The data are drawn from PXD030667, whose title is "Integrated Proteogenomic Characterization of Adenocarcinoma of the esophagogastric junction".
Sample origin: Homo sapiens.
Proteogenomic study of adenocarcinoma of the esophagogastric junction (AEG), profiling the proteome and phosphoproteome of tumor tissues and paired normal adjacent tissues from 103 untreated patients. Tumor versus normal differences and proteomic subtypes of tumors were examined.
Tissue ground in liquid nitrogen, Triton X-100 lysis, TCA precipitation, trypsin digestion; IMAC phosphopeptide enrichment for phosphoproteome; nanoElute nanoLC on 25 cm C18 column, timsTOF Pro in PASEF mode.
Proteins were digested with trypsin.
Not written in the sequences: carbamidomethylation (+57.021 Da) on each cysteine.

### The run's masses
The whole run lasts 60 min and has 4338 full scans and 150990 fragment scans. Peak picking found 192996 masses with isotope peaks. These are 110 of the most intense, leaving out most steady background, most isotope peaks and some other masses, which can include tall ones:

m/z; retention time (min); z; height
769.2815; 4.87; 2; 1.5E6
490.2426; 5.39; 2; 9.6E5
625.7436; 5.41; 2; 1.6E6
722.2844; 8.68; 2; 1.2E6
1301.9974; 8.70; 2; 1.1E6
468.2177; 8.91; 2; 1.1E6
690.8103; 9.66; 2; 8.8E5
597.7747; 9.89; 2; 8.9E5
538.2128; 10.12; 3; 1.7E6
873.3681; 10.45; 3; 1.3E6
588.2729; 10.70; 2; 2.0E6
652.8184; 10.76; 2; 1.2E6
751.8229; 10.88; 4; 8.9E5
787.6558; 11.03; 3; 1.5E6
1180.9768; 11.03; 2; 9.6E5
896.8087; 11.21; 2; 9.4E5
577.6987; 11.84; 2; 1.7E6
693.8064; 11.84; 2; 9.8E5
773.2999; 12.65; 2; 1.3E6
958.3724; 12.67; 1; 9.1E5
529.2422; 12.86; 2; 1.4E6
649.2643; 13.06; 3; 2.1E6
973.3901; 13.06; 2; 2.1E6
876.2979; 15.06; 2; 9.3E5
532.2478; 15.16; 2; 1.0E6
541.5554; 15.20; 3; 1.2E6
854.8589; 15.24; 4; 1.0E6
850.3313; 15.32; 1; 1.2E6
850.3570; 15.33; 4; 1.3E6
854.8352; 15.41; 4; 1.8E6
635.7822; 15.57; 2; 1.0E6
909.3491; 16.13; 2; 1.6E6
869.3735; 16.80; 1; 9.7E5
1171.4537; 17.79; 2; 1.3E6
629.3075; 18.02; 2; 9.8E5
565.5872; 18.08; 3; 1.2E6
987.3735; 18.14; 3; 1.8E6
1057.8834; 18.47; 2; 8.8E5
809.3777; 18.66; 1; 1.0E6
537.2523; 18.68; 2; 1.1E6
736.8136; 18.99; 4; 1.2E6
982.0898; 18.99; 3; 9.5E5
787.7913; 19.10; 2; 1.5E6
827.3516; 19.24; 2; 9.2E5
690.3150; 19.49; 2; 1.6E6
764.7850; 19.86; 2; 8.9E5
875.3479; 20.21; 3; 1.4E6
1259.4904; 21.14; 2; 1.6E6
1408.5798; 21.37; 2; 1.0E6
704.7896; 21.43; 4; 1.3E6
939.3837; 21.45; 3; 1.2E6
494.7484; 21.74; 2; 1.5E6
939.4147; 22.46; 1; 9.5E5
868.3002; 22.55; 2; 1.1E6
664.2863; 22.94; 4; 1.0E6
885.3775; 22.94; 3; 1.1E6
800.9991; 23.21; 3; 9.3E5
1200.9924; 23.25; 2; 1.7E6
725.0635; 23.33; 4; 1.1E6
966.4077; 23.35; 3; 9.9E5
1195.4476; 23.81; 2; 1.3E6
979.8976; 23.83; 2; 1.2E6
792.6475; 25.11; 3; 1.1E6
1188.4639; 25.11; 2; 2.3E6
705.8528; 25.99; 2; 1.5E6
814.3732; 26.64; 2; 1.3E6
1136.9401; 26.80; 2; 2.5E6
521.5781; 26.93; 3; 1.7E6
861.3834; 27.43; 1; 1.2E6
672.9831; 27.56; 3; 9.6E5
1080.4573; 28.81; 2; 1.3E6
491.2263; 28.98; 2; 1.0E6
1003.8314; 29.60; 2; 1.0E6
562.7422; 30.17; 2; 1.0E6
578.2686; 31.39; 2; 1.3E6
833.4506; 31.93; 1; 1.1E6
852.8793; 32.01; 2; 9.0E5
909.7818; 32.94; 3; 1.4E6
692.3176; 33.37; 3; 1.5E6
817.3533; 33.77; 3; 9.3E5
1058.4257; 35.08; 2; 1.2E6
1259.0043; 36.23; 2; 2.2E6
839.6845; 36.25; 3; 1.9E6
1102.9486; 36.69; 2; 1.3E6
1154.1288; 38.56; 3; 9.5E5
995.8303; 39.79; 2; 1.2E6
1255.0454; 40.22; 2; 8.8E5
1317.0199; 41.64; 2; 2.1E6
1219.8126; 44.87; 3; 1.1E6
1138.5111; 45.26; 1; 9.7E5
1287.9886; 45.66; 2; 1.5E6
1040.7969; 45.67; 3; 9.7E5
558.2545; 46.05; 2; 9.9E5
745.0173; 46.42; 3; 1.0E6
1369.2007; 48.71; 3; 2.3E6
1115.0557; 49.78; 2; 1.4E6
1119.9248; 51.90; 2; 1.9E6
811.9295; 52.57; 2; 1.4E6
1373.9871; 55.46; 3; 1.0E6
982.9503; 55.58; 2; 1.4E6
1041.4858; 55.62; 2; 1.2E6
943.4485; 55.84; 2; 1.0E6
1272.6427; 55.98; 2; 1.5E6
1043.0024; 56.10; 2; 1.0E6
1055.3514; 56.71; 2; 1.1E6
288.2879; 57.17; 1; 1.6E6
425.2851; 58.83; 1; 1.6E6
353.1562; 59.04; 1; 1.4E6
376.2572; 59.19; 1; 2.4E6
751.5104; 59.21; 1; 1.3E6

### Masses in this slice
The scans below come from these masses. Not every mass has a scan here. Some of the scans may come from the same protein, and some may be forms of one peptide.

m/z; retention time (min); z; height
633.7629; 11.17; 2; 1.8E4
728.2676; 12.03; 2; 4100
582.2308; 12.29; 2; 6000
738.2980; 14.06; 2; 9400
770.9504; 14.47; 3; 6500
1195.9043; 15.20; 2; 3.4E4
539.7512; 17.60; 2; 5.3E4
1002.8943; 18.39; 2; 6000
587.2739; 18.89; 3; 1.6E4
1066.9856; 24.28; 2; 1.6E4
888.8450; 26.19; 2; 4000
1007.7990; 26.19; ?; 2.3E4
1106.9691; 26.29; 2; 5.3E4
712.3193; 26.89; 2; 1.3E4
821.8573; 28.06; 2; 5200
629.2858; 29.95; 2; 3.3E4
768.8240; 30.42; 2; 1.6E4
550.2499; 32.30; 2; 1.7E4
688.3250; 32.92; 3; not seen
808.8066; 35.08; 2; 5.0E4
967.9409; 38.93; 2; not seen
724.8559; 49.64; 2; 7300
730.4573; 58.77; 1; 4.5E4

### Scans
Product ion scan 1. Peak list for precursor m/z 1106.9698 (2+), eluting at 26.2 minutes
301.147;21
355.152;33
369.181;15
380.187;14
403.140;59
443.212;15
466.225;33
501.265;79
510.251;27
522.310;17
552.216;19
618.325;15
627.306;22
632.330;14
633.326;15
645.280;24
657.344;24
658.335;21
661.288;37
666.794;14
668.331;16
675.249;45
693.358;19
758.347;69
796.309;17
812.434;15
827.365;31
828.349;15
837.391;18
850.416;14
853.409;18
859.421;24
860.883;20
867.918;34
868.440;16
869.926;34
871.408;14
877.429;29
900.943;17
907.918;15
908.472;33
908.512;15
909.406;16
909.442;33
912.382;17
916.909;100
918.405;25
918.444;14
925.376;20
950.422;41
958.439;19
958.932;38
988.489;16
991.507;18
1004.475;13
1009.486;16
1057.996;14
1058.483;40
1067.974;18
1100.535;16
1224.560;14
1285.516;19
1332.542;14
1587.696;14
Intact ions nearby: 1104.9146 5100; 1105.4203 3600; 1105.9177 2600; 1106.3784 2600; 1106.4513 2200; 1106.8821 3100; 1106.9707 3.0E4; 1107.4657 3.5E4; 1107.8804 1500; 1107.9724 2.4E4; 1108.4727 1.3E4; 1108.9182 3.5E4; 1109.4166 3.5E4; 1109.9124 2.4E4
Leading candidate: AQT(+79.97)PPGPSLSGSKS(+79.97)PCPQEK 0.60; or AQTPPGPS(+79.97)LSGSKS(+79.97)PCPQEK 0.10; or AQTPPGPSLS(+79.97)GSKS(+79.97)PCPQEK 0.05; or AQTPPGPSLSGS(+79.97)KS(+79.97)PCPQEK 0.05
Localization is not certain.
From: Serine/arginine repetitive matrix protein 2 (SRRM2, Q9UQ35)
Interpreted peaks, taking the likeliest candidate: {"916.909": "y17²⁺", "501.265": "y4", "758.347": "y6", "661.288": "y5", "867.918": "y17-H3PO4²⁺", "827.365": "y7-H3PO4", "958.439": "y18-H3PO4²⁺", "912.382": "b9-NH3", "907.918": "y17-H2O²⁺", "1057.996": "precursor-H3PO4²⁺", "380.187": "b4-H3PO4"}

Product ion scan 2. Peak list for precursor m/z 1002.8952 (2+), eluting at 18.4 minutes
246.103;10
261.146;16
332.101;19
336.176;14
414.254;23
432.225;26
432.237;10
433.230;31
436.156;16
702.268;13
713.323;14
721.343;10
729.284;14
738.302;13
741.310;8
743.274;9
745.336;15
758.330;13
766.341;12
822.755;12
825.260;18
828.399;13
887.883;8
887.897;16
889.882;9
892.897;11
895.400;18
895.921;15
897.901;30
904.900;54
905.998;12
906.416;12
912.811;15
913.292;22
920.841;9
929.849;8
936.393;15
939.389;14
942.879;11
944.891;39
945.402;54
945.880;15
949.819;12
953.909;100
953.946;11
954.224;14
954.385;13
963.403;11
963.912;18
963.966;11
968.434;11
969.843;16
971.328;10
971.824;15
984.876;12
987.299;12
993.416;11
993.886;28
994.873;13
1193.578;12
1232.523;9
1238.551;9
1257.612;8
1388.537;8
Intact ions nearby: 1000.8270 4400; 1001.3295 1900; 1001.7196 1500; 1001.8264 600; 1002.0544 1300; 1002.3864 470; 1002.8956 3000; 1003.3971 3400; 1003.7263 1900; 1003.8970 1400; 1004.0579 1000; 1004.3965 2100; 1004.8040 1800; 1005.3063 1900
Leading candidate: DGSGTPSRHS(+79.97)LSGSS(+79.97)PGMK 0.50; or DGSGTPSRHSLS(+79.97)GSS(+79.97)PGMK 0.20; or DGSGTPSRHS(+79.97)LSGS(+79.97)SPGMK 0.10
Localization is not certain.
From: Serine/arginine repetitive matrix protein 2 (SRRM2, Q9UQ35), if the peptide is right
Interpreted peaks, taking the likeliest candidate: {"953.909": "precursor-H3PO4²⁺", "945.402": "y18²⁺", "993.886": "precursor-H2O²⁺", "432.225": "y4", "895.400": "b9", "745.336": "y14-H3PO4²⁺", "936.393": "y18-H2O²⁺", "758.330": "b8", "702.268": "y12²⁺", "738.302": "b15-H3PO4²⁺", "920.841": "b18-H2O²⁺", "743.274": "y7", "929.849": "b18²⁺", "1388.537": "b14-H2O", "741.310": "b8-NH3"}

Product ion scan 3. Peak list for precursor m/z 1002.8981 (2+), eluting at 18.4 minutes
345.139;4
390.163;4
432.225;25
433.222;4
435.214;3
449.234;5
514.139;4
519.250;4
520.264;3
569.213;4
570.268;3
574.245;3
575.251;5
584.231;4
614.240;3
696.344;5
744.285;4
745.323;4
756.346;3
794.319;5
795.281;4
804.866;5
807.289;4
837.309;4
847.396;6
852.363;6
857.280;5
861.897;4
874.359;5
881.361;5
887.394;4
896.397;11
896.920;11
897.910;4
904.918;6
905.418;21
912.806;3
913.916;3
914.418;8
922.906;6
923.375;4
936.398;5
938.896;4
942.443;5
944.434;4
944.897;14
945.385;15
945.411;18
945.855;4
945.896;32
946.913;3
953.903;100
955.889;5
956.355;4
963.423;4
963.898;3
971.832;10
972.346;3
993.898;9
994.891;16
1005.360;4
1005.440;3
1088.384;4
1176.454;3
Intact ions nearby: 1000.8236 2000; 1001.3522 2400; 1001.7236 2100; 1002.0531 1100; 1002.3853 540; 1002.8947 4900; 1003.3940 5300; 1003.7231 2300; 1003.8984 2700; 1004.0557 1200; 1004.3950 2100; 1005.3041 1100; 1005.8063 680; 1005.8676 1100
Leading candidate: DGSGTPSRHS(+79.97)LSGSS(+79.97)PGMK 0.15; or DGSGTPS(+79.97)RHSLSGSS(+79.97)PGMK 0.10; or DGSGTPSRHSLS(+79.97)GSS(+79.97)PGMK 0.05
Localization is not certain.
From: Serine/arginine repetitive matrix protein 2 (SRRM2, Q9UQ35), if the peptide is right
Interpreted peaks, taking the likeliest candidate: {"953.903": "precursor-H3PO4²⁺", "432.225": "y4", "945.385": "y18²⁺", "896.397": "y18-H3PO4²⁺", "993.898": "precursor-H2O²⁺", "794.319": "y14²⁺", "575.251": "y11-H3PO4²⁺", "745.323": "y14-H3PO4²⁺", "584.231": "b7-H2O", "574.245": "RHS(+79.97)L internal"}

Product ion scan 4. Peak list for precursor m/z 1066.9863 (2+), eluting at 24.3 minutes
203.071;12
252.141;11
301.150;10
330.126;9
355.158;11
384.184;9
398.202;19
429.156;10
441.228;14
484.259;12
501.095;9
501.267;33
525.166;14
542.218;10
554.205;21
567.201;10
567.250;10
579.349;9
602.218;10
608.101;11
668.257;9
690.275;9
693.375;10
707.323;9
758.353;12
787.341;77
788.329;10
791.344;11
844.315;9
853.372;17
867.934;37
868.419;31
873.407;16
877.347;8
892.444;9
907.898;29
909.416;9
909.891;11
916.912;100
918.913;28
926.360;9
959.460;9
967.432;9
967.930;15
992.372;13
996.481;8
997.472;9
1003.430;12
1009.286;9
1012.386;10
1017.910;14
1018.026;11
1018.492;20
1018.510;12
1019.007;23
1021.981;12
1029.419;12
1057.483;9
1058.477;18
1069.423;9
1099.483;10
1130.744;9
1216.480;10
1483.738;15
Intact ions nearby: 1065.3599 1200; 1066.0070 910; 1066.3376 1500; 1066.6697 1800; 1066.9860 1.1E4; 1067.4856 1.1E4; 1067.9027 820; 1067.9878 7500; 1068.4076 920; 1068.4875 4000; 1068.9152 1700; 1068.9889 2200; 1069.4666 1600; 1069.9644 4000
Leading candidate: AQTPPGPSLSGSKS(+79.97)PCPQEK 0.65; or AQTPPGPSLSGS(+79.97)KSPCPQEK 0.10; or AQTPPGPSLS(+79.97)GSKSPCPQEK 0.05; or AQTPPGPS(+79.97)LSGSKSPCPQEK 0.05
Localization is not certain.
From: Serine/arginine repetitive matrix protein 2 (SRRM2, Q9UQ35)
Interpreted peaks, taking the likeliest candidate: {"916.912": "y17²⁺", "867.934": "y17-H3PO4²⁺", "501.267": "y4", "907.898": "y17-H2O²⁺", "398.202": "b4", "1058.477": "precursor-NH3²⁺", "967.930": "y18²⁺ isotope", "1483.738": "y14-H3PO4", "758.353": "y6", "791.344": "y14²⁺", "355.158": "PQE internal", "301.150": "b3", "967.432": "y18²⁺"}

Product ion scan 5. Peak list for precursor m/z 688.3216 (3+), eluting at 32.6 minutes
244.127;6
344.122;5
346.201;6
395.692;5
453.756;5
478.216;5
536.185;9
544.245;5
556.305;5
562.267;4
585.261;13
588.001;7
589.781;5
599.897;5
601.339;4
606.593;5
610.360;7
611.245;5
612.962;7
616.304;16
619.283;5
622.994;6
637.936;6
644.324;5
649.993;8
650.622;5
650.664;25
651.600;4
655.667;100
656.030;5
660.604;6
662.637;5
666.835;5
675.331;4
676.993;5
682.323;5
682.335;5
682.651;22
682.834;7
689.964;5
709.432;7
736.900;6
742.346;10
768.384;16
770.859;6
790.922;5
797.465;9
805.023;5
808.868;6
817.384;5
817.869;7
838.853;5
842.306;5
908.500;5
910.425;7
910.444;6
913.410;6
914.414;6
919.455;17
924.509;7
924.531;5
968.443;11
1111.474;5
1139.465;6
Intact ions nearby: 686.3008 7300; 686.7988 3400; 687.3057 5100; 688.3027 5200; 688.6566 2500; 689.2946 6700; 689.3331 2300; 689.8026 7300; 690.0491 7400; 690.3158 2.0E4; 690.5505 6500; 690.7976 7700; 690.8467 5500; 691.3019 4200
Leading candidate: KDSVWGS(+79.97)GGGQQSVNHLVK 0.80; or KDSVWGSGGGQQS(+79.97)VNHLVK 0.20
Localization is not certain.
From: Programmed cell death protein 4 (PDCD4, Q53EL6)
Interpreted peaks, taking the likeliest candidate: {"655.667": "precursor-H3PO4³⁺", "682.651": "precursor-NH3³⁺", "616.304": "b5", "768.384": "y15-H3PO4²⁺", "585.261": "b12-H3PO4²⁺", "742.346": "b7-H3PO4", "610.360": "y5", "709.432": "y6", "910.425": "y17²⁺", "244.127": "b2", "808.868": "y15-NH3²⁺", "1139.465": "b11", "914.414": "b10-H3PO4 isotope", "913.410": "b10-H3PO4", "682.323": "precursor-H2O³⁺", "817.384": "y15²⁺", "924.531": "y8", "453.756": "y8-H2O²⁺"}

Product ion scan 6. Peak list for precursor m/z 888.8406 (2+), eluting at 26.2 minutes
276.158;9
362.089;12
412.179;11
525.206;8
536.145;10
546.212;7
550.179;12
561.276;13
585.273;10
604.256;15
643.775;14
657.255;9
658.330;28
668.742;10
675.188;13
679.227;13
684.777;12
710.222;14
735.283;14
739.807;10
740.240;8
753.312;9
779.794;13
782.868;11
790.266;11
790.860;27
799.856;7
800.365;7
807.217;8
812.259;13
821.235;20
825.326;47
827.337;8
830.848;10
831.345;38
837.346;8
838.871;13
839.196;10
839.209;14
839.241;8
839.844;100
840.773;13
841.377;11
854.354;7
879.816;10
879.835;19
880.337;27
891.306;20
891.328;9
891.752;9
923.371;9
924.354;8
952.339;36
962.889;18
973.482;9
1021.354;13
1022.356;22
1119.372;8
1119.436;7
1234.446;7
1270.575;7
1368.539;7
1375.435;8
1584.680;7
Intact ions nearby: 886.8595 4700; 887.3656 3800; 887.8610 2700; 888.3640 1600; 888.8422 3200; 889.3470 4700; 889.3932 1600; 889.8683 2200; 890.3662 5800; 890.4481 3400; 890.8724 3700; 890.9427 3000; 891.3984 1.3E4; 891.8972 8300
Leading candidate: SSGHS(+79.97)SSELS(+79.97)PDAVEK 0.55; or S(+79.97)SGHSSSELS(+79.97)PDAVEK 0.20; or SS(+79.97)GHSSSELS(+79.97)PDAVEK 0.10
Localization is not certain.
From: Serine/arginine repetitive matrix protein 2 (SRRM2, Q9UQ35)
Interpreted peaks, taking the likeliest candidate: {"839.844": "precursor-H3PO4²⁺", "825.326": "y7", "952.339": "b9", "658.330": "y6", "880.337": "precursor-NH3²⁺", "821.235": "b8-H2O", "879.835": "precursor-H2O²⁺", "710.222": "b7", "561.276": "y5", "1021.354": "b10-H3PO4", "536.145": "b5", "276.158": "y2", "525.206": "b6-H3PO4", "839.241": "b8", "854.354": "b9-H3PO4"}

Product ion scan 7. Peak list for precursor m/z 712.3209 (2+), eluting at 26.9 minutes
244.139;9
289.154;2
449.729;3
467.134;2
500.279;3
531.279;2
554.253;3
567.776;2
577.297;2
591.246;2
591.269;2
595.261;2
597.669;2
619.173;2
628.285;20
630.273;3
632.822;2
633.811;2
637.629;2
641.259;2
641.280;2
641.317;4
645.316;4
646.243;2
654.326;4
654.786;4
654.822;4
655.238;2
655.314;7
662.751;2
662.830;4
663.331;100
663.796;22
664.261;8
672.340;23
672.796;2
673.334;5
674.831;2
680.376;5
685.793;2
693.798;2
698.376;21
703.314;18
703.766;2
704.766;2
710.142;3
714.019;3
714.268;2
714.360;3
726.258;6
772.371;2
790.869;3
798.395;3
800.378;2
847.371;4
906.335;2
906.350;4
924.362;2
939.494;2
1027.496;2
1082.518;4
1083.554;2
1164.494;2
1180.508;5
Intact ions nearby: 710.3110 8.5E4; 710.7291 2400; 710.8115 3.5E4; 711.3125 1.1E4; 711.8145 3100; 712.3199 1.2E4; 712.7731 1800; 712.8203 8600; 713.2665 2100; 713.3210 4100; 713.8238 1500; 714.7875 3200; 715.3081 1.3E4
Leading candidate: SRPSMS(+79.97)PTPLDR 0.55
From: Serine/arginine repetitive matrix protein 2 (SRRM2, Q9UQ35), if the peptide is right
Interpreted peaks: {"663.331": "precursor-H3PO4²⁺", "698.376": "y6", "628.285": "b6-H3PO4", "703.314": "precursor-H2O²⁺", "244.139": "b2", "726.258": "b6", "1180.508": "y10", "680.376": "y6-H2O", "1082.518": "y10-H3PO4", "906.350": "b8-H2O", "847.371": "y7-H2O", "449.729": "y8-H3PO4²⁺", "500.279": "y4", "924.362": "b8"}

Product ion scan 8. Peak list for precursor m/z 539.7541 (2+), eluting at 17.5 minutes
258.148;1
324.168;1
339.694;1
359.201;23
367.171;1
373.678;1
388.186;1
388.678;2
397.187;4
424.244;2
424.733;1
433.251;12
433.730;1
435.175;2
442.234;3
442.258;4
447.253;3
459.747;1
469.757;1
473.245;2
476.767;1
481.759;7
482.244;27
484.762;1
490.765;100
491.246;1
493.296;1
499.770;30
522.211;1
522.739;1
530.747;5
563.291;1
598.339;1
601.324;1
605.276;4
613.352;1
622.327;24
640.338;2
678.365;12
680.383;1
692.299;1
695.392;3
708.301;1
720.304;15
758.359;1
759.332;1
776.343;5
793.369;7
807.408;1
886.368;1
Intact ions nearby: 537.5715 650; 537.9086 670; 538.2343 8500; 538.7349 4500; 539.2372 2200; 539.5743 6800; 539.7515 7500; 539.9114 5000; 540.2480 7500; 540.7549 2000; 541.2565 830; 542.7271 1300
Leading candidate: DGLPRT(+79.97)PSR 0.75
From: Serine/arginine repetitive matrix protein 2 (SRRM2, Q9UQ35), if the peptide is right
Interpreted peaks: {"490.765": "precursor-H3PO4²⁺", "482.244": "y8²⁺", "622.327": "b6-H3PO4", "359.201": "y3", "720.304": "b6", "433.251": "y8-H3PO4²⁺", "793.369": "y6", "530.747": "precursor-H2O²⁺", "776.343": "y6-NH3", "397.187": "y6²⁺", "695.392": "y6-H3PO4", "442.234": "y4-H3PO4", "388.678": "y6-NH3²⁺", "435.175": "PRT(+79.97) internal", "598.339": "y5-H3PO4", "522.211": "y4-H2O", "388.186": "y6-H2O²⁺", "886.368": "b8-H2O"}

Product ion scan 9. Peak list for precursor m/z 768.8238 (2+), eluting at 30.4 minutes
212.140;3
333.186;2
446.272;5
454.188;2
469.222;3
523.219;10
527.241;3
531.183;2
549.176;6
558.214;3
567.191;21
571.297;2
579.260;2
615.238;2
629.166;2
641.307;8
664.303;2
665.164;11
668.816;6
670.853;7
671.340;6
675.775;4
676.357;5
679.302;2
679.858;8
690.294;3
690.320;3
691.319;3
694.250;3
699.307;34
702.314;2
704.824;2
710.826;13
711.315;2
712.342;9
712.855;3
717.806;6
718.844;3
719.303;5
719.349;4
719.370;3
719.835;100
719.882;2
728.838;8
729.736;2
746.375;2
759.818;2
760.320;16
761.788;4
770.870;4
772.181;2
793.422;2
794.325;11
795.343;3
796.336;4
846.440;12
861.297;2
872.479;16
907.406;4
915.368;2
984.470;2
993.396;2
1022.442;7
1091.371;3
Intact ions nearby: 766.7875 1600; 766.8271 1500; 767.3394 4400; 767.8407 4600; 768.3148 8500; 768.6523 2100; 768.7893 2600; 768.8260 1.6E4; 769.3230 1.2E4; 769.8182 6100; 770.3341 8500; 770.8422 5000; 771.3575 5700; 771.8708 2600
Leading candidate: S(+79.97)RSSS(+79.97)PVTELASR 0.35; or SRS(+79.97)SS(+79.97)PVTELASR 0.30; or SRSS(+79.97)S(+79.97)PVTELASR 0.15
Localization is not certain.
From: Serine/arginine repetitive matrix protein 2 (SRRM2, Q9UQ35), if the peptide is right
Interpreted peaks, taking the likeliest candidate: {"719.835": "precursor-H3PO4²⁺", "567.191": "b5-H3PO4", "760.320": "precursor-NH3²⁺", "872.479": "y8", "665.164": "b5", "1022.442": "y9-NH3", "676.357": "y6", "446.272": "y4", "1091.371": "b9", "759.818": "precursor-H2O²⁺", "333.186": "y3", "861.297": "b7", "993.396": "b9-H3PO4"}

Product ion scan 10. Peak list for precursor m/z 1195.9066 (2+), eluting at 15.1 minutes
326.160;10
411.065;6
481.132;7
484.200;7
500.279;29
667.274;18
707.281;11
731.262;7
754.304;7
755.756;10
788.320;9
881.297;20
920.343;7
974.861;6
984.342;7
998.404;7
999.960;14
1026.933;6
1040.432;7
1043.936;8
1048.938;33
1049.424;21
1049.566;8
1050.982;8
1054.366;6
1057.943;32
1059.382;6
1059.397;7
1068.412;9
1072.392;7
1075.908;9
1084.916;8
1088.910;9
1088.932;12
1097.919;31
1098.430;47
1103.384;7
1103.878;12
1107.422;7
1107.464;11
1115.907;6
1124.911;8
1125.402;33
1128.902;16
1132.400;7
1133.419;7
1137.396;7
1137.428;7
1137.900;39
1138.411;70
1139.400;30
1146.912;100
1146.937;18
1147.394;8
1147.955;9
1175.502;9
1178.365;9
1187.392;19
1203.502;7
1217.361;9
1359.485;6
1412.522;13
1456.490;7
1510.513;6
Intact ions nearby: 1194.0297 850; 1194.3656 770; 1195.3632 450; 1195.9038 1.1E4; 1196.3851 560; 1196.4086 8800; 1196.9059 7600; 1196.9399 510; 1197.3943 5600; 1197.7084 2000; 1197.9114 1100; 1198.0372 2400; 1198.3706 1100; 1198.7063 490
Leading candidate: GQSQTS(+79.97)PDHRS(+79.97)DTS(+79.97)S(+79.97)PEVR 0.25; or GQS(+79.97)QTSPDHRS(+79.97)DTS(+79.97)S(+79.97)PEVR 0.15; or GQSQTS(+79.97)PDHRS(+79.97)DT(+79.97)SS(+79.97)PEVR 0.10; or GQS(+79.97)QTSPDHRS(+79.97)DT(+79.97)SS(+79.97)PEVR 0.05
Localization is not certain.
From: Serine/arginine repetitive matrix protein 2 (SRRM2, Q9UQ35), if the peptide is right
Interpreted peaks, taking the likeliest candidate: {"1146.912": "precursor-H3PO4²⁺", "500.279": "y4", "881.297": "b8", "1187.392": "precursor-NH3²⁺", "667.274": "y5", "1412.522": "y11-H3PO4", "1103.878": "y17²⁺ isotope", "755.756": "y11²⁺", "1217.361": "y9", "481.132": "TS(+79.97)PD internal", "1103.384": "y17²⁺", "1456.490": "b12", "1510.513": "y11", "1054.366": "y17-H3PO4²⁺"}

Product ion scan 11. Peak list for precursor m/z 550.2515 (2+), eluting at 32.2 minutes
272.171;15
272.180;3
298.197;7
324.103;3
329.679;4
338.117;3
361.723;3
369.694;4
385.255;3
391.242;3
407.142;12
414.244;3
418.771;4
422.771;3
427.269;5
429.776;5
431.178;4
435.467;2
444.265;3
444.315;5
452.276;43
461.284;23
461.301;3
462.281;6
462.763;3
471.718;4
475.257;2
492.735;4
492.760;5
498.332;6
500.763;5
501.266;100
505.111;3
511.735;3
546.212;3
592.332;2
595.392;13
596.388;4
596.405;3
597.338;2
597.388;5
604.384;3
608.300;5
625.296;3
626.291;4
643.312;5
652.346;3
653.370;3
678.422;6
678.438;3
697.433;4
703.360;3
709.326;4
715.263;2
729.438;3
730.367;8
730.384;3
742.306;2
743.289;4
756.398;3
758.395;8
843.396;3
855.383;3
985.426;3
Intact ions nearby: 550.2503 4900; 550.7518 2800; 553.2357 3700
Leading candidate: S(+79.97)RT(+79.97)PLLPR 0.99
From: Serine/arginine repetitive matrix protein 2 (SRRM2, Q9UQ35)
Interpreted peaks: {"501.266": "precursor-H3PO4²⁺", "272.171": "y2", "595.392": "y5", "407.142": "b3-H3PO4", "730.367": "b6-H3PO4", "758.395": "y6-H2O", "298.197": "y5²⁺", "498.332": "y4", "678.422": "y6-H3PO4", "385.255": "y3", "324.103": "b2", "505.111": "b3", "715.263": "b5"}

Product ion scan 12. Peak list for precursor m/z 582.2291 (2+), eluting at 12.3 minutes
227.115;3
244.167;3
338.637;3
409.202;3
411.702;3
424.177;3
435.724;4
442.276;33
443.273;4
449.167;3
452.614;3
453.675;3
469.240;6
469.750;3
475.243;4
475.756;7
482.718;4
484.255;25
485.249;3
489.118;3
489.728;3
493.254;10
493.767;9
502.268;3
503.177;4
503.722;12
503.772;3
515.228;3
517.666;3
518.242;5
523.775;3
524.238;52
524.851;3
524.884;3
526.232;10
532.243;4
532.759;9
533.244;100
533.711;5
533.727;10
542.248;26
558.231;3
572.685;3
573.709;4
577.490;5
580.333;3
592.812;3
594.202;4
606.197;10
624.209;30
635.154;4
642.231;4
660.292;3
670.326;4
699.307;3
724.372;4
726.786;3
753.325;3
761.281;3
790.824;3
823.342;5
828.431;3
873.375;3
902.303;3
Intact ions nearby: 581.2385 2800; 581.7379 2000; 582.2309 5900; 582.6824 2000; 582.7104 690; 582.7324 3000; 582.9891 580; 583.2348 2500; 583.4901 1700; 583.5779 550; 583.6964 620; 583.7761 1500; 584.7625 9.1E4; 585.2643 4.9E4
Leading candidate: SRS(+79.97)GSS(+79.97)PGLR 0.45; or SRS(+79.97)GS(+79.97)SPGLR 0.20; or SRSGS(+79.97)S(+79.97)PGLR 0.10; or S(+79.97)RSGSS(+79.97)PGLR 0.10
Localization is not certain.
From: Serine/arginine repetitive matrix protein 2 (SRRM2, Q9UQ35)
Interpreted peaks, taking the likeliest candidate: {"533.244": "precursor-H3PO4²⁺", "442.276": "y4", "624.209": "b6-H3PO4", "753.325": "y7", "489.728": "y9-H3PO4²⁺", "227.115": "b2-NH3", "902.303": "y8-H2O"}

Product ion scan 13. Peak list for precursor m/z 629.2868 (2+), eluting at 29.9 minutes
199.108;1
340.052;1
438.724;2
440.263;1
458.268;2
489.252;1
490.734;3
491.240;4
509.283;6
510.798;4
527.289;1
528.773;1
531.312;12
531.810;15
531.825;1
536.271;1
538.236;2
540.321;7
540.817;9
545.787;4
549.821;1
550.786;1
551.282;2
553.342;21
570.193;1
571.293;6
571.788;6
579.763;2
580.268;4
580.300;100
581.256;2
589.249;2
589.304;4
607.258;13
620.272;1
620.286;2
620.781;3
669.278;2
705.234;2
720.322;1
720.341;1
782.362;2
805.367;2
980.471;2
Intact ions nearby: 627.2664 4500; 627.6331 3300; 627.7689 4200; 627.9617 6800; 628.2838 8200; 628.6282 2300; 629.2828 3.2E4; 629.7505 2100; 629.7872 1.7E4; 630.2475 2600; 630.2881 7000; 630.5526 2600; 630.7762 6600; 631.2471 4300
Leading candidate: S(+79.97)LTRS(+79.97)PPAIR 0.98
From: Serine/arginine repetitive matrix protein 2 (SRRM2, Q9UQ35)
Interpreted peaks: {"580.300": "precursor-H3PO4²⁺", "553.342": "y5", "607.258": "b5-H3PO4", "545.787": "y9²⁺", "620.781": "precursor-NH3²⁺", "438.724": "y7²⁺", "705.234": "b5", "620.286": "precursor-H2O²⁺", "538.236": "b4", "440.263": "b4-H3PO4", "489.252": "y8²⁺", "720.341": "y6"}

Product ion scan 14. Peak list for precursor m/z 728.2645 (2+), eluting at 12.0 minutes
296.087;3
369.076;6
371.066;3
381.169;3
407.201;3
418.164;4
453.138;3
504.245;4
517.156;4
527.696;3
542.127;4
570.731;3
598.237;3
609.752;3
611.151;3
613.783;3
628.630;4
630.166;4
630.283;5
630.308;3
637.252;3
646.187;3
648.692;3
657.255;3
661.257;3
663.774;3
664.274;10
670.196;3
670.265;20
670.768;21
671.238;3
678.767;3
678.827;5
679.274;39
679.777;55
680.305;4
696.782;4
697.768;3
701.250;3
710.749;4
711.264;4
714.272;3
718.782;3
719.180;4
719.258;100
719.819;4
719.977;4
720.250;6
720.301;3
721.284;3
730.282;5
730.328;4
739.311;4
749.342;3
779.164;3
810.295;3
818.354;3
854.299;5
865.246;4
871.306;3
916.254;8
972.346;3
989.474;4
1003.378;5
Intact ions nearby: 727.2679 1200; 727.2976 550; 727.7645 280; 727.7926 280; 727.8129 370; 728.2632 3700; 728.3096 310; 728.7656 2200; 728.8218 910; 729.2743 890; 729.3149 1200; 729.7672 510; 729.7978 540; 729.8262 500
Leading candidate: ERS(+79.97)SS(+79.97)ASSPEMK 0.40; or ERS(+79.97)S(+79.97)SASSPEMK 0.20; or ERS(+79.97)SSAS(+79.97)SPEMK 0.10; or ERSS(+79.97)S(+79.97)ASSPEMK 0.10
Localization is not certain.
From: Serine/arginine repetitive matrix protein 2 (SRRM2, Q9UQ35), if the peptide is right
Interpreted peaks, taking the likeliest candidate: {"719.258": "precursor-H2O²⁺", "679.777": "precursor-H3PO4²⁺ isotope", "679.274": "precursor-H3PO4²⁺", "854.299": "b8-H3PO4", "1003.378": "y9", "504.245": "y4", "865.246": "b7", "407.201": "y3", "749.342": "y7"}

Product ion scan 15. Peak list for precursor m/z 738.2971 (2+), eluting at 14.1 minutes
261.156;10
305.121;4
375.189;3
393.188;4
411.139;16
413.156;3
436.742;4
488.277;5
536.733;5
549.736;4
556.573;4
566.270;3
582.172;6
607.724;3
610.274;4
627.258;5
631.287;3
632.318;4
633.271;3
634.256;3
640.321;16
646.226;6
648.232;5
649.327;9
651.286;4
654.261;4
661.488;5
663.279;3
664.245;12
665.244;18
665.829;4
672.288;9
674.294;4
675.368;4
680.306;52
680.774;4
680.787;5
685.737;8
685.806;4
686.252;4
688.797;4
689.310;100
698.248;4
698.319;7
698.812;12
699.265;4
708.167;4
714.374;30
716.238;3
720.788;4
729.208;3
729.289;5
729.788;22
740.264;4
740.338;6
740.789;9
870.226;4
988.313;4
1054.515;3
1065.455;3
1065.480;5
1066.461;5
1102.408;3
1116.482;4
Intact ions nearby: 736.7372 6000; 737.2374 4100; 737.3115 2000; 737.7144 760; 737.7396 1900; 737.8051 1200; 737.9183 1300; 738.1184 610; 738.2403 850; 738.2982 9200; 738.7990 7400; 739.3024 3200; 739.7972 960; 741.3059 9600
Leading candidate: S(+79.97)RSPSS(+79.97)PELNNK 0.65; or SRS(+79.97)PSS(+79.97)PELNNK 0.20; or S(+79.97)RSPS(+79.97)SPELNNK 0.10
Localization is not certain.
From: Serine/arginine repetitive matrix protein 2 (SRRM2, Q9UQ35)
Interpreted peaks, taking the likeliest candidate: {"689.310": "precursor-H3PO4²⁺", "714.374": "y6", "729.788": "precursor-NH3²⁺", "665.244": "b11²⁺", "411.139": "b3", "664.245": "b6-H3PO4", "261.156": "y2", "729.289": "precursor-H2O²⁺", "488.277": "y4", "988.313": "b8", "1054.515": "y10-H3PO4", "1065.455": "y9"}

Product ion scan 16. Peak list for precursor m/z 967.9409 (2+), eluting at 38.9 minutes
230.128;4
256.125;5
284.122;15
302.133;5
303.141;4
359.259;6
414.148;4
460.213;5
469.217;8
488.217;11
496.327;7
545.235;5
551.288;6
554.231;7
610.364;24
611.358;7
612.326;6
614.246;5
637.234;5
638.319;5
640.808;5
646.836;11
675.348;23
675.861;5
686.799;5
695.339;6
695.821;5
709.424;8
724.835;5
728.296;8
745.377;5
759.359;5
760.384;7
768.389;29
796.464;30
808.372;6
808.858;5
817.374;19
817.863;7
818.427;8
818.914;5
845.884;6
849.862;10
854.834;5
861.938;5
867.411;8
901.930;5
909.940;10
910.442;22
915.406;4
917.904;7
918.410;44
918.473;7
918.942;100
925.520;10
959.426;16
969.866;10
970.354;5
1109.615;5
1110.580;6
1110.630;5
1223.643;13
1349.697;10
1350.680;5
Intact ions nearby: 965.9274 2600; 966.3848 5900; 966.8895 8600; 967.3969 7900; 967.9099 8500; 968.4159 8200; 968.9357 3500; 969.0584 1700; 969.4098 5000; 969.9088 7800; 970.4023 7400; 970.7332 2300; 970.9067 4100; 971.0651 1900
Leading candidate: DSVWGS(+79.97)GGGQQSVNHLVK 0.99
From: Programmed cell death protein 4 (PDCD4, Q53EL6)
Interpreted peaks: {"918.942": "precursor-H3PO4²⁺", "796.464": "y7", "768.389": "y15-H3PO4²⁺", "610.364": "y5", "675.348": "y14-H3PO4²⁺", "910.442": "y17²⁺", "817.374": "y15²⁺", "959.426": "precursor-NH3²⁺", "284.122": "b3-H2O", "1223.643": "y12", "488.217": "b4", "646.836": "y13-H3PO4²⁺", "1349.697": "y14-H3PO4", "709.424": "y6", "728.296": "b8-H3PO4", "496.327": "y4", "612.326": "y12²⁺", "808.372": "y15-H2O²⁺", "359.259": "y3", "845.884": "b17-H3PO4²⁺", "614.246": "b6-H3PO4", "302.133": "b3", "1109.615": "y10", "901.930": "y17-NH3²⁺", "545.235": "b5", "808.858": "y15-NH3²⁺", "695.821": "y13²⁺"}

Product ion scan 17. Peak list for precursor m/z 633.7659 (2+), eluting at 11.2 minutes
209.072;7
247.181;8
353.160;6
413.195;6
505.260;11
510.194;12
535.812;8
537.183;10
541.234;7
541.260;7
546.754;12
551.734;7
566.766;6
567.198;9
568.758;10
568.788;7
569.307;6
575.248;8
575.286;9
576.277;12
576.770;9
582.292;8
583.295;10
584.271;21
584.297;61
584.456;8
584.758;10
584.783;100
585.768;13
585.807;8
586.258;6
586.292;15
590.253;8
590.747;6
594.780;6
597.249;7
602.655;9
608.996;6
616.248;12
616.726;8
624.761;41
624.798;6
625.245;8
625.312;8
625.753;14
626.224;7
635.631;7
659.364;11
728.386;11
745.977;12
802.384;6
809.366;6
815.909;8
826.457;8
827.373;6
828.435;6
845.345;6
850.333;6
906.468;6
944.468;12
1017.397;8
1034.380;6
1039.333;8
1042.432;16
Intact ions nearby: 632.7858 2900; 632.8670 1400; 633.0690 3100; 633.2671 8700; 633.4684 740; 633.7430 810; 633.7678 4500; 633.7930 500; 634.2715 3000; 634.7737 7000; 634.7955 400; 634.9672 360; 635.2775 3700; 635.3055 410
Leading candidate: SHSES(+79.97)PSLQSK 0.50; or SHS(+79.97)ESPSLQSK 0.10
Localization is not certain.
From: Serine/arginine repetitive matrix protein 2 (SRRM2, Q9UQ35), if the peptide is right
Interpreted peaks, taking the likeliest candidate: {"584.783": "precursor-H3PO4²⁺", "624.761": "precursor-H2O²⁺", "1042.432": "y9", "944.468": "y9-H3PO4", "510.194": "b5-H3PO4", "659.364": "y6", "728.386": "y7-H3PO4", "590.253": "y10²⁺", "541.260": "y10-H3PO4²⁺"}

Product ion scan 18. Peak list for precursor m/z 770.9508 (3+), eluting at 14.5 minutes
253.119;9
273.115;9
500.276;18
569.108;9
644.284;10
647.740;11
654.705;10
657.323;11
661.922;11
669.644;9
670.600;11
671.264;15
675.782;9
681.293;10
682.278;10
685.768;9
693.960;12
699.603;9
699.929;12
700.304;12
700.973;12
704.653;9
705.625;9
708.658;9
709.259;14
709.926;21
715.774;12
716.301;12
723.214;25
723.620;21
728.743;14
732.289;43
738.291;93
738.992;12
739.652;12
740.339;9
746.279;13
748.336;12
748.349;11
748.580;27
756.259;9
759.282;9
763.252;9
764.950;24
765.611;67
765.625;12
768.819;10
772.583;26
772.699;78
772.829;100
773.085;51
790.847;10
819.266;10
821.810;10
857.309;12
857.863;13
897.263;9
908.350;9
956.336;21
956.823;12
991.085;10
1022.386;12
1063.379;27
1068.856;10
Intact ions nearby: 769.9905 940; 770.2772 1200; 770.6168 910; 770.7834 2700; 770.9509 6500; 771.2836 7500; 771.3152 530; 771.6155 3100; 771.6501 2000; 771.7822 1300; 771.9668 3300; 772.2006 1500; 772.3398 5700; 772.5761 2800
Leading candidate: GQSQTS(+79.97)PDHRS(+79.97)DTSS(+79.97)PEVR 0.30; or GQSQTS(+79.97)PDHRS(+79.97)DTS(+79.97)SPEVR 0.05; or GQSQTS(+79.97)PDHRSDTS(+79.97)S(+79.97)PEVR 0.05
Localization is not certain.
From: Serine/arginine repetitive matrix protein 2 (SRRM2, Q9UQ35), if the peptide is right
Interpreted peaks, taking the likeliest candidate: {"772.829": "y13-H3PO4²⁺", "738.291": "precursor-H3PO4³⁺", "1063.379": "y17²⁺", "764.950": "precursor-H2O³⁺", "500.276": "y4", "728.743": "b12²⁺", "715.774": "y11²⁺", "857.309": "b15-H3PO4²⁺", "1068.856": "b18²⁺", "821.810": "y13²⁺", "897.263": "b15-H2O²⁺", "273.115": "b3"}

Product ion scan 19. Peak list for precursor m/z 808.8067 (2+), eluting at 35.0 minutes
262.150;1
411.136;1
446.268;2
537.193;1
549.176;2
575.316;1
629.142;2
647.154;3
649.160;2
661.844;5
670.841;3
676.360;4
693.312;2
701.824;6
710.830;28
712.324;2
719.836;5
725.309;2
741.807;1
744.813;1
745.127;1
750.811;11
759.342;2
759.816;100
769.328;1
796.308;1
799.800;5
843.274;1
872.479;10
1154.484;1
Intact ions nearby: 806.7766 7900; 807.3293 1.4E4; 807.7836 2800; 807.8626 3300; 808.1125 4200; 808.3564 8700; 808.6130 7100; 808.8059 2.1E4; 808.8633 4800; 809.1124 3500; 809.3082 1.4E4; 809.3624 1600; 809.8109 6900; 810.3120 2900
Leading candidate: S(+79.97)RSS(+79.97)S(+79.97)PVTELASR 0.70; or S(+79.97)RS(+79.97)SS(+79.97)PVTELASR 0.15; or SRS(+79.97)S(+79.97)S(+79.97)PVTELASR 0.10
Localization is not certain.
From: Serine/arginine repetitive matrix protein 2 (SRRM2, Q9UQ35)
Interpreted peaks, taking the likeliest candidate: {"759.816": "precursor-H3PO4²⁺", "872.479": "y8", "799.800": "precursor-H2O²⁺", "676.360": "y6", "647.154": "b5-H3PO4", "725.309": "y12²⁺", "446.268": "y4", "575.316": "y5", "745.127": "b5", "262.150": "y2", "537.193": "b9-H3PO4²⁺", "411.136": "b3", "843.274": "b7-H3PO4"}

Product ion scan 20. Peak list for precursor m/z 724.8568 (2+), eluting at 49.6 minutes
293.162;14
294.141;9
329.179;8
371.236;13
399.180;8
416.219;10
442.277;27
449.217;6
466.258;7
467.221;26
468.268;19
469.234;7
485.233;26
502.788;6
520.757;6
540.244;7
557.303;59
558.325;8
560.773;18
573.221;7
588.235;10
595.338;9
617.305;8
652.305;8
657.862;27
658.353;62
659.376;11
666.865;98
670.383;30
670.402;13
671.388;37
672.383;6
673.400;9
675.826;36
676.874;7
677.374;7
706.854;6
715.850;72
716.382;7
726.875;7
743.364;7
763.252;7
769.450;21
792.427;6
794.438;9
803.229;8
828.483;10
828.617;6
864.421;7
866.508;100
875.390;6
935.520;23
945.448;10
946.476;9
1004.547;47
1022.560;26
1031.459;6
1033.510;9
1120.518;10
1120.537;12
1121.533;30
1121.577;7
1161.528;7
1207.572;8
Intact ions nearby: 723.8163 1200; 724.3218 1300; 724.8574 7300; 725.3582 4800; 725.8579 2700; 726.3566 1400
Leading candidate: QSISS(+79.97)PVLDAVPR 0.99
From: Serine/arginine repetitive matrix protein 2 (SRRM2, Q9UQ35)
Interpreted peaks: {"866.508": "y8", "715.850": "precursor-H2O²⁺", "557.303": "y5", "670.383": "y6", "442.277": "y4", "1022.560": "y10-H3PO4", "485.233": "b5-H3PO4", "935.520": "y9-H3PO4", "769.450": "y7", "468.268": "y9-H3PO4²⁺", "560.773": "y10²⁺", "371.236": "y3", "1120.537": "y10", "416.219": "b4", "1033.510": "y9", "794.438": "b8-H3PO4", "652.305": "y12-NH3²⁺", "329.179": "b3", "617.305": "y11²⁺", "399.180": "b4-NH3", "875.390": "b8-NH3"}

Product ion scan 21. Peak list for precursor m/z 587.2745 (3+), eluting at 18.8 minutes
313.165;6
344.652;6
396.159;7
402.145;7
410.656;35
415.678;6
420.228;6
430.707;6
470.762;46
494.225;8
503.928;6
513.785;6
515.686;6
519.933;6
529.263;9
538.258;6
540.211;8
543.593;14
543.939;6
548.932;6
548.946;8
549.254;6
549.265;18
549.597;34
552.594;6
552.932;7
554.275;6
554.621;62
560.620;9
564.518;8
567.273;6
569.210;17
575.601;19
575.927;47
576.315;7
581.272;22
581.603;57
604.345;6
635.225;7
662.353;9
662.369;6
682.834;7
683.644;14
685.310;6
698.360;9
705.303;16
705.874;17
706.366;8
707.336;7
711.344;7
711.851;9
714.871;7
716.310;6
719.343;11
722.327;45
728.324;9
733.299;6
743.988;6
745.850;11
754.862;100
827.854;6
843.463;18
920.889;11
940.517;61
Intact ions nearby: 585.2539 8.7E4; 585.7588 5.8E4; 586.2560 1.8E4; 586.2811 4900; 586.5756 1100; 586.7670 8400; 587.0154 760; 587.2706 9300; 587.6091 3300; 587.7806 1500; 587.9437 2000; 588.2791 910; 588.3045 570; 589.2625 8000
Leading candidate: NHSGS(+79.97)RTPPVALNSSR 0.50; or NHSGSRT(+79.97)PPVALNSSR 0.40
Localization is not certain.
From: Serine/arginine repetitive matrix protein 2 (SRRM2, Q9UQ35)
Interpreted peaks, taking the likeliest candidate: {"754.862": "y14²⁺", "554.621": "precursor-H3PO4³⁺", "940.517": "y9", "581.603": "precursor-NH3³⁺", "470.762": "y9²⁺", "722.327": "b7-H3PO4", "410.656": "b7²⁺", "549.597": "y15³⁺ isotope", "581.272": "precursor-H2O³⁺", "549.265": "y15³⁺", "843.463": "y8", "705.874": "y14-H3PO4²⁺", "745.850": "y14-H2O²⁺", "711.851": "y13²⁺ isotope", "662.353": "y13-H3PO4²⁺", "682.834": "y12²⁺", "396.159": "b4", "402.145": "b7-NH3²⁺", "711.344": "y13²⁺"}

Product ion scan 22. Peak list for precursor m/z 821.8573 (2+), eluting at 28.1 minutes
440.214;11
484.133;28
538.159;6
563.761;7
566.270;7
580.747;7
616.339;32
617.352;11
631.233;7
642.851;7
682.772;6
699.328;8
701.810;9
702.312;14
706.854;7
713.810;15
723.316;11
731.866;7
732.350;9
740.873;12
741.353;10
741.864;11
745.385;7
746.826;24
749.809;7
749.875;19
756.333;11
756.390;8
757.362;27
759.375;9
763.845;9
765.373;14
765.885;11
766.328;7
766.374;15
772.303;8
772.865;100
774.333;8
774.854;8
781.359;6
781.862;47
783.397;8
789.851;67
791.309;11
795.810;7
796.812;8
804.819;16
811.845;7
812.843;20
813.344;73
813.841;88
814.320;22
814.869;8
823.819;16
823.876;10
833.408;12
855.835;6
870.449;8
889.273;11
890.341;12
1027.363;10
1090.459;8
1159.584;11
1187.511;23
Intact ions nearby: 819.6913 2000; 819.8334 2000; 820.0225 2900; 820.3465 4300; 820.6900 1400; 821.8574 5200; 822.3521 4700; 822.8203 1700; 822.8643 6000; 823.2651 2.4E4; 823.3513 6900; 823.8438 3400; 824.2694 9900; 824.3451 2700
Leading candidate: CRS(+79.97)PGM(+15.99)LEPLGSSR 0.60
From: Serine/arginine repetitive matrix protein 2 (SRRM2, Q9UQ35), if the peptide is right
Interpreted peaks: {"772.865": "precursor-H3PO4²⁺", "813.841": "precursor-NH3²⁺ isotope", "813.344": "precursor-NH3²⁺", "789.851": "precursor-CH4SO²⁺", "616.339": "y6", "484.133": "b3", "812.843": "precursor-H2O²⁺", "1159.584": "y11", "1027.363": "b8", "745.385": "y7", "682.772": "b12-NH3²⁺"}

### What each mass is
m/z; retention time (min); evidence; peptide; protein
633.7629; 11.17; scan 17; SHSES(+79.97)PSLQSK (only a guess); SRRM2, if the peptide is right
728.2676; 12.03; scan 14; ERS(+79.97)SS(+79.97)ASSPEMK (only a guess); SRRM2, if the peptide is right
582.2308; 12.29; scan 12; SRS(+79.97)GSS(+79.97)PGLR (site uncertain); SRRM2
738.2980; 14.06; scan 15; S(+79.97)RSPSS(+79.97)PELNNK (site uncertain); SRRM2
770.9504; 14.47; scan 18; GQSQTS(+79.97)PDHRS(+79.97)DTSS(+79.97)PEVR (only a guess); SRRM2, if the peptide is right
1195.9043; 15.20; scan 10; GQSQTS(+79.97)PDHRS(+79.97)DTS(+79.97)S(+79.97)PEVR (only a guess); SRRM2, if the peptide is right
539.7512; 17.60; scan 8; DGLPRT(+79.97)PSR (uncertain); SRRM2, if the peptide is right
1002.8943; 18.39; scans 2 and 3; DGSGTPSRHS(+79.97)LSGSS(+79.97)PGMK (only a guess); SRRM2, if the peptide is right
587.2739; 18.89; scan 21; NHSGS(+79.97)RTPPVALNSSR (site uncertain); SRRM2
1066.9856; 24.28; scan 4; AQTPPGPSLSGSKS(+79.97)PCPQEK (site uncertain); SRRM2
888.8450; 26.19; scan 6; SSGHS(+79.97)SSELS(+79.97)PDAVEK (site uncertain); SRRM2
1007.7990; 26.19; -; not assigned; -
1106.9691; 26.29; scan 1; AQT(+79.97)PPGPSLSGSKS(+79.97)PCPQEK (site uncertain); SRRM2
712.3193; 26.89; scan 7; SRPSMS(+79.97)PTPLDR (uncertain); SRRM2, if the peptide is right
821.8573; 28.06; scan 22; CRS(+79.97)PGM(+15.99)LEPLGSSR (uncertain); SRRM2, if the peptide is right
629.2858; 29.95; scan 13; S(+79.97)LTRS(+79.97)PPAIR; SRRM2
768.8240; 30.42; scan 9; S(+79.97)RSSS(+79.97)PVTELASR (only a guess); SRRM2, if the peptide is right
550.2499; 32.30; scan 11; S(+79.97)RT(+79.97)PLLPR; SRRM2
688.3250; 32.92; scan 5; KDSVWGS(+79.97)GGGQQSVNHLVK (site uncertain); PDCD4
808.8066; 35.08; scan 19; S(+79.97)RSS(+79.97)S(+79.97)PVTELASR (site uncertain); SRRM2
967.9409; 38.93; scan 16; DSVWGS(+79.97)GGGQQSVNHLVK; PDCD4
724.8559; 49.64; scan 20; QSISS(+79.97)PVLDAVPR; SRRM2
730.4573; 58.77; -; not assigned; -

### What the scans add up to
- Scans 1, 4, 6, 11, 12, 13, 15, 19, 20 and 21: 9 peptides of Serine/arginine repetitive matrix protein 2 (SRRM2, Q9UQ35). These scans cover residues 1001-1020, 1099-1111, 1378-1393, 1400-1412, 1439-1448, 1497-1508, 2032-2039, 2067-2076 and 2098-2113 of its 2752 residues. Scans 2, 3, 7, 8, 9, 10, 14, 17, 18 and 22 may belong here too.
- Scans 5 and 16: 2 peptides of Programmed cell death protein 4 (PDCD4, Q53EL6). These scans cover residues 311-329 of its 469 residues.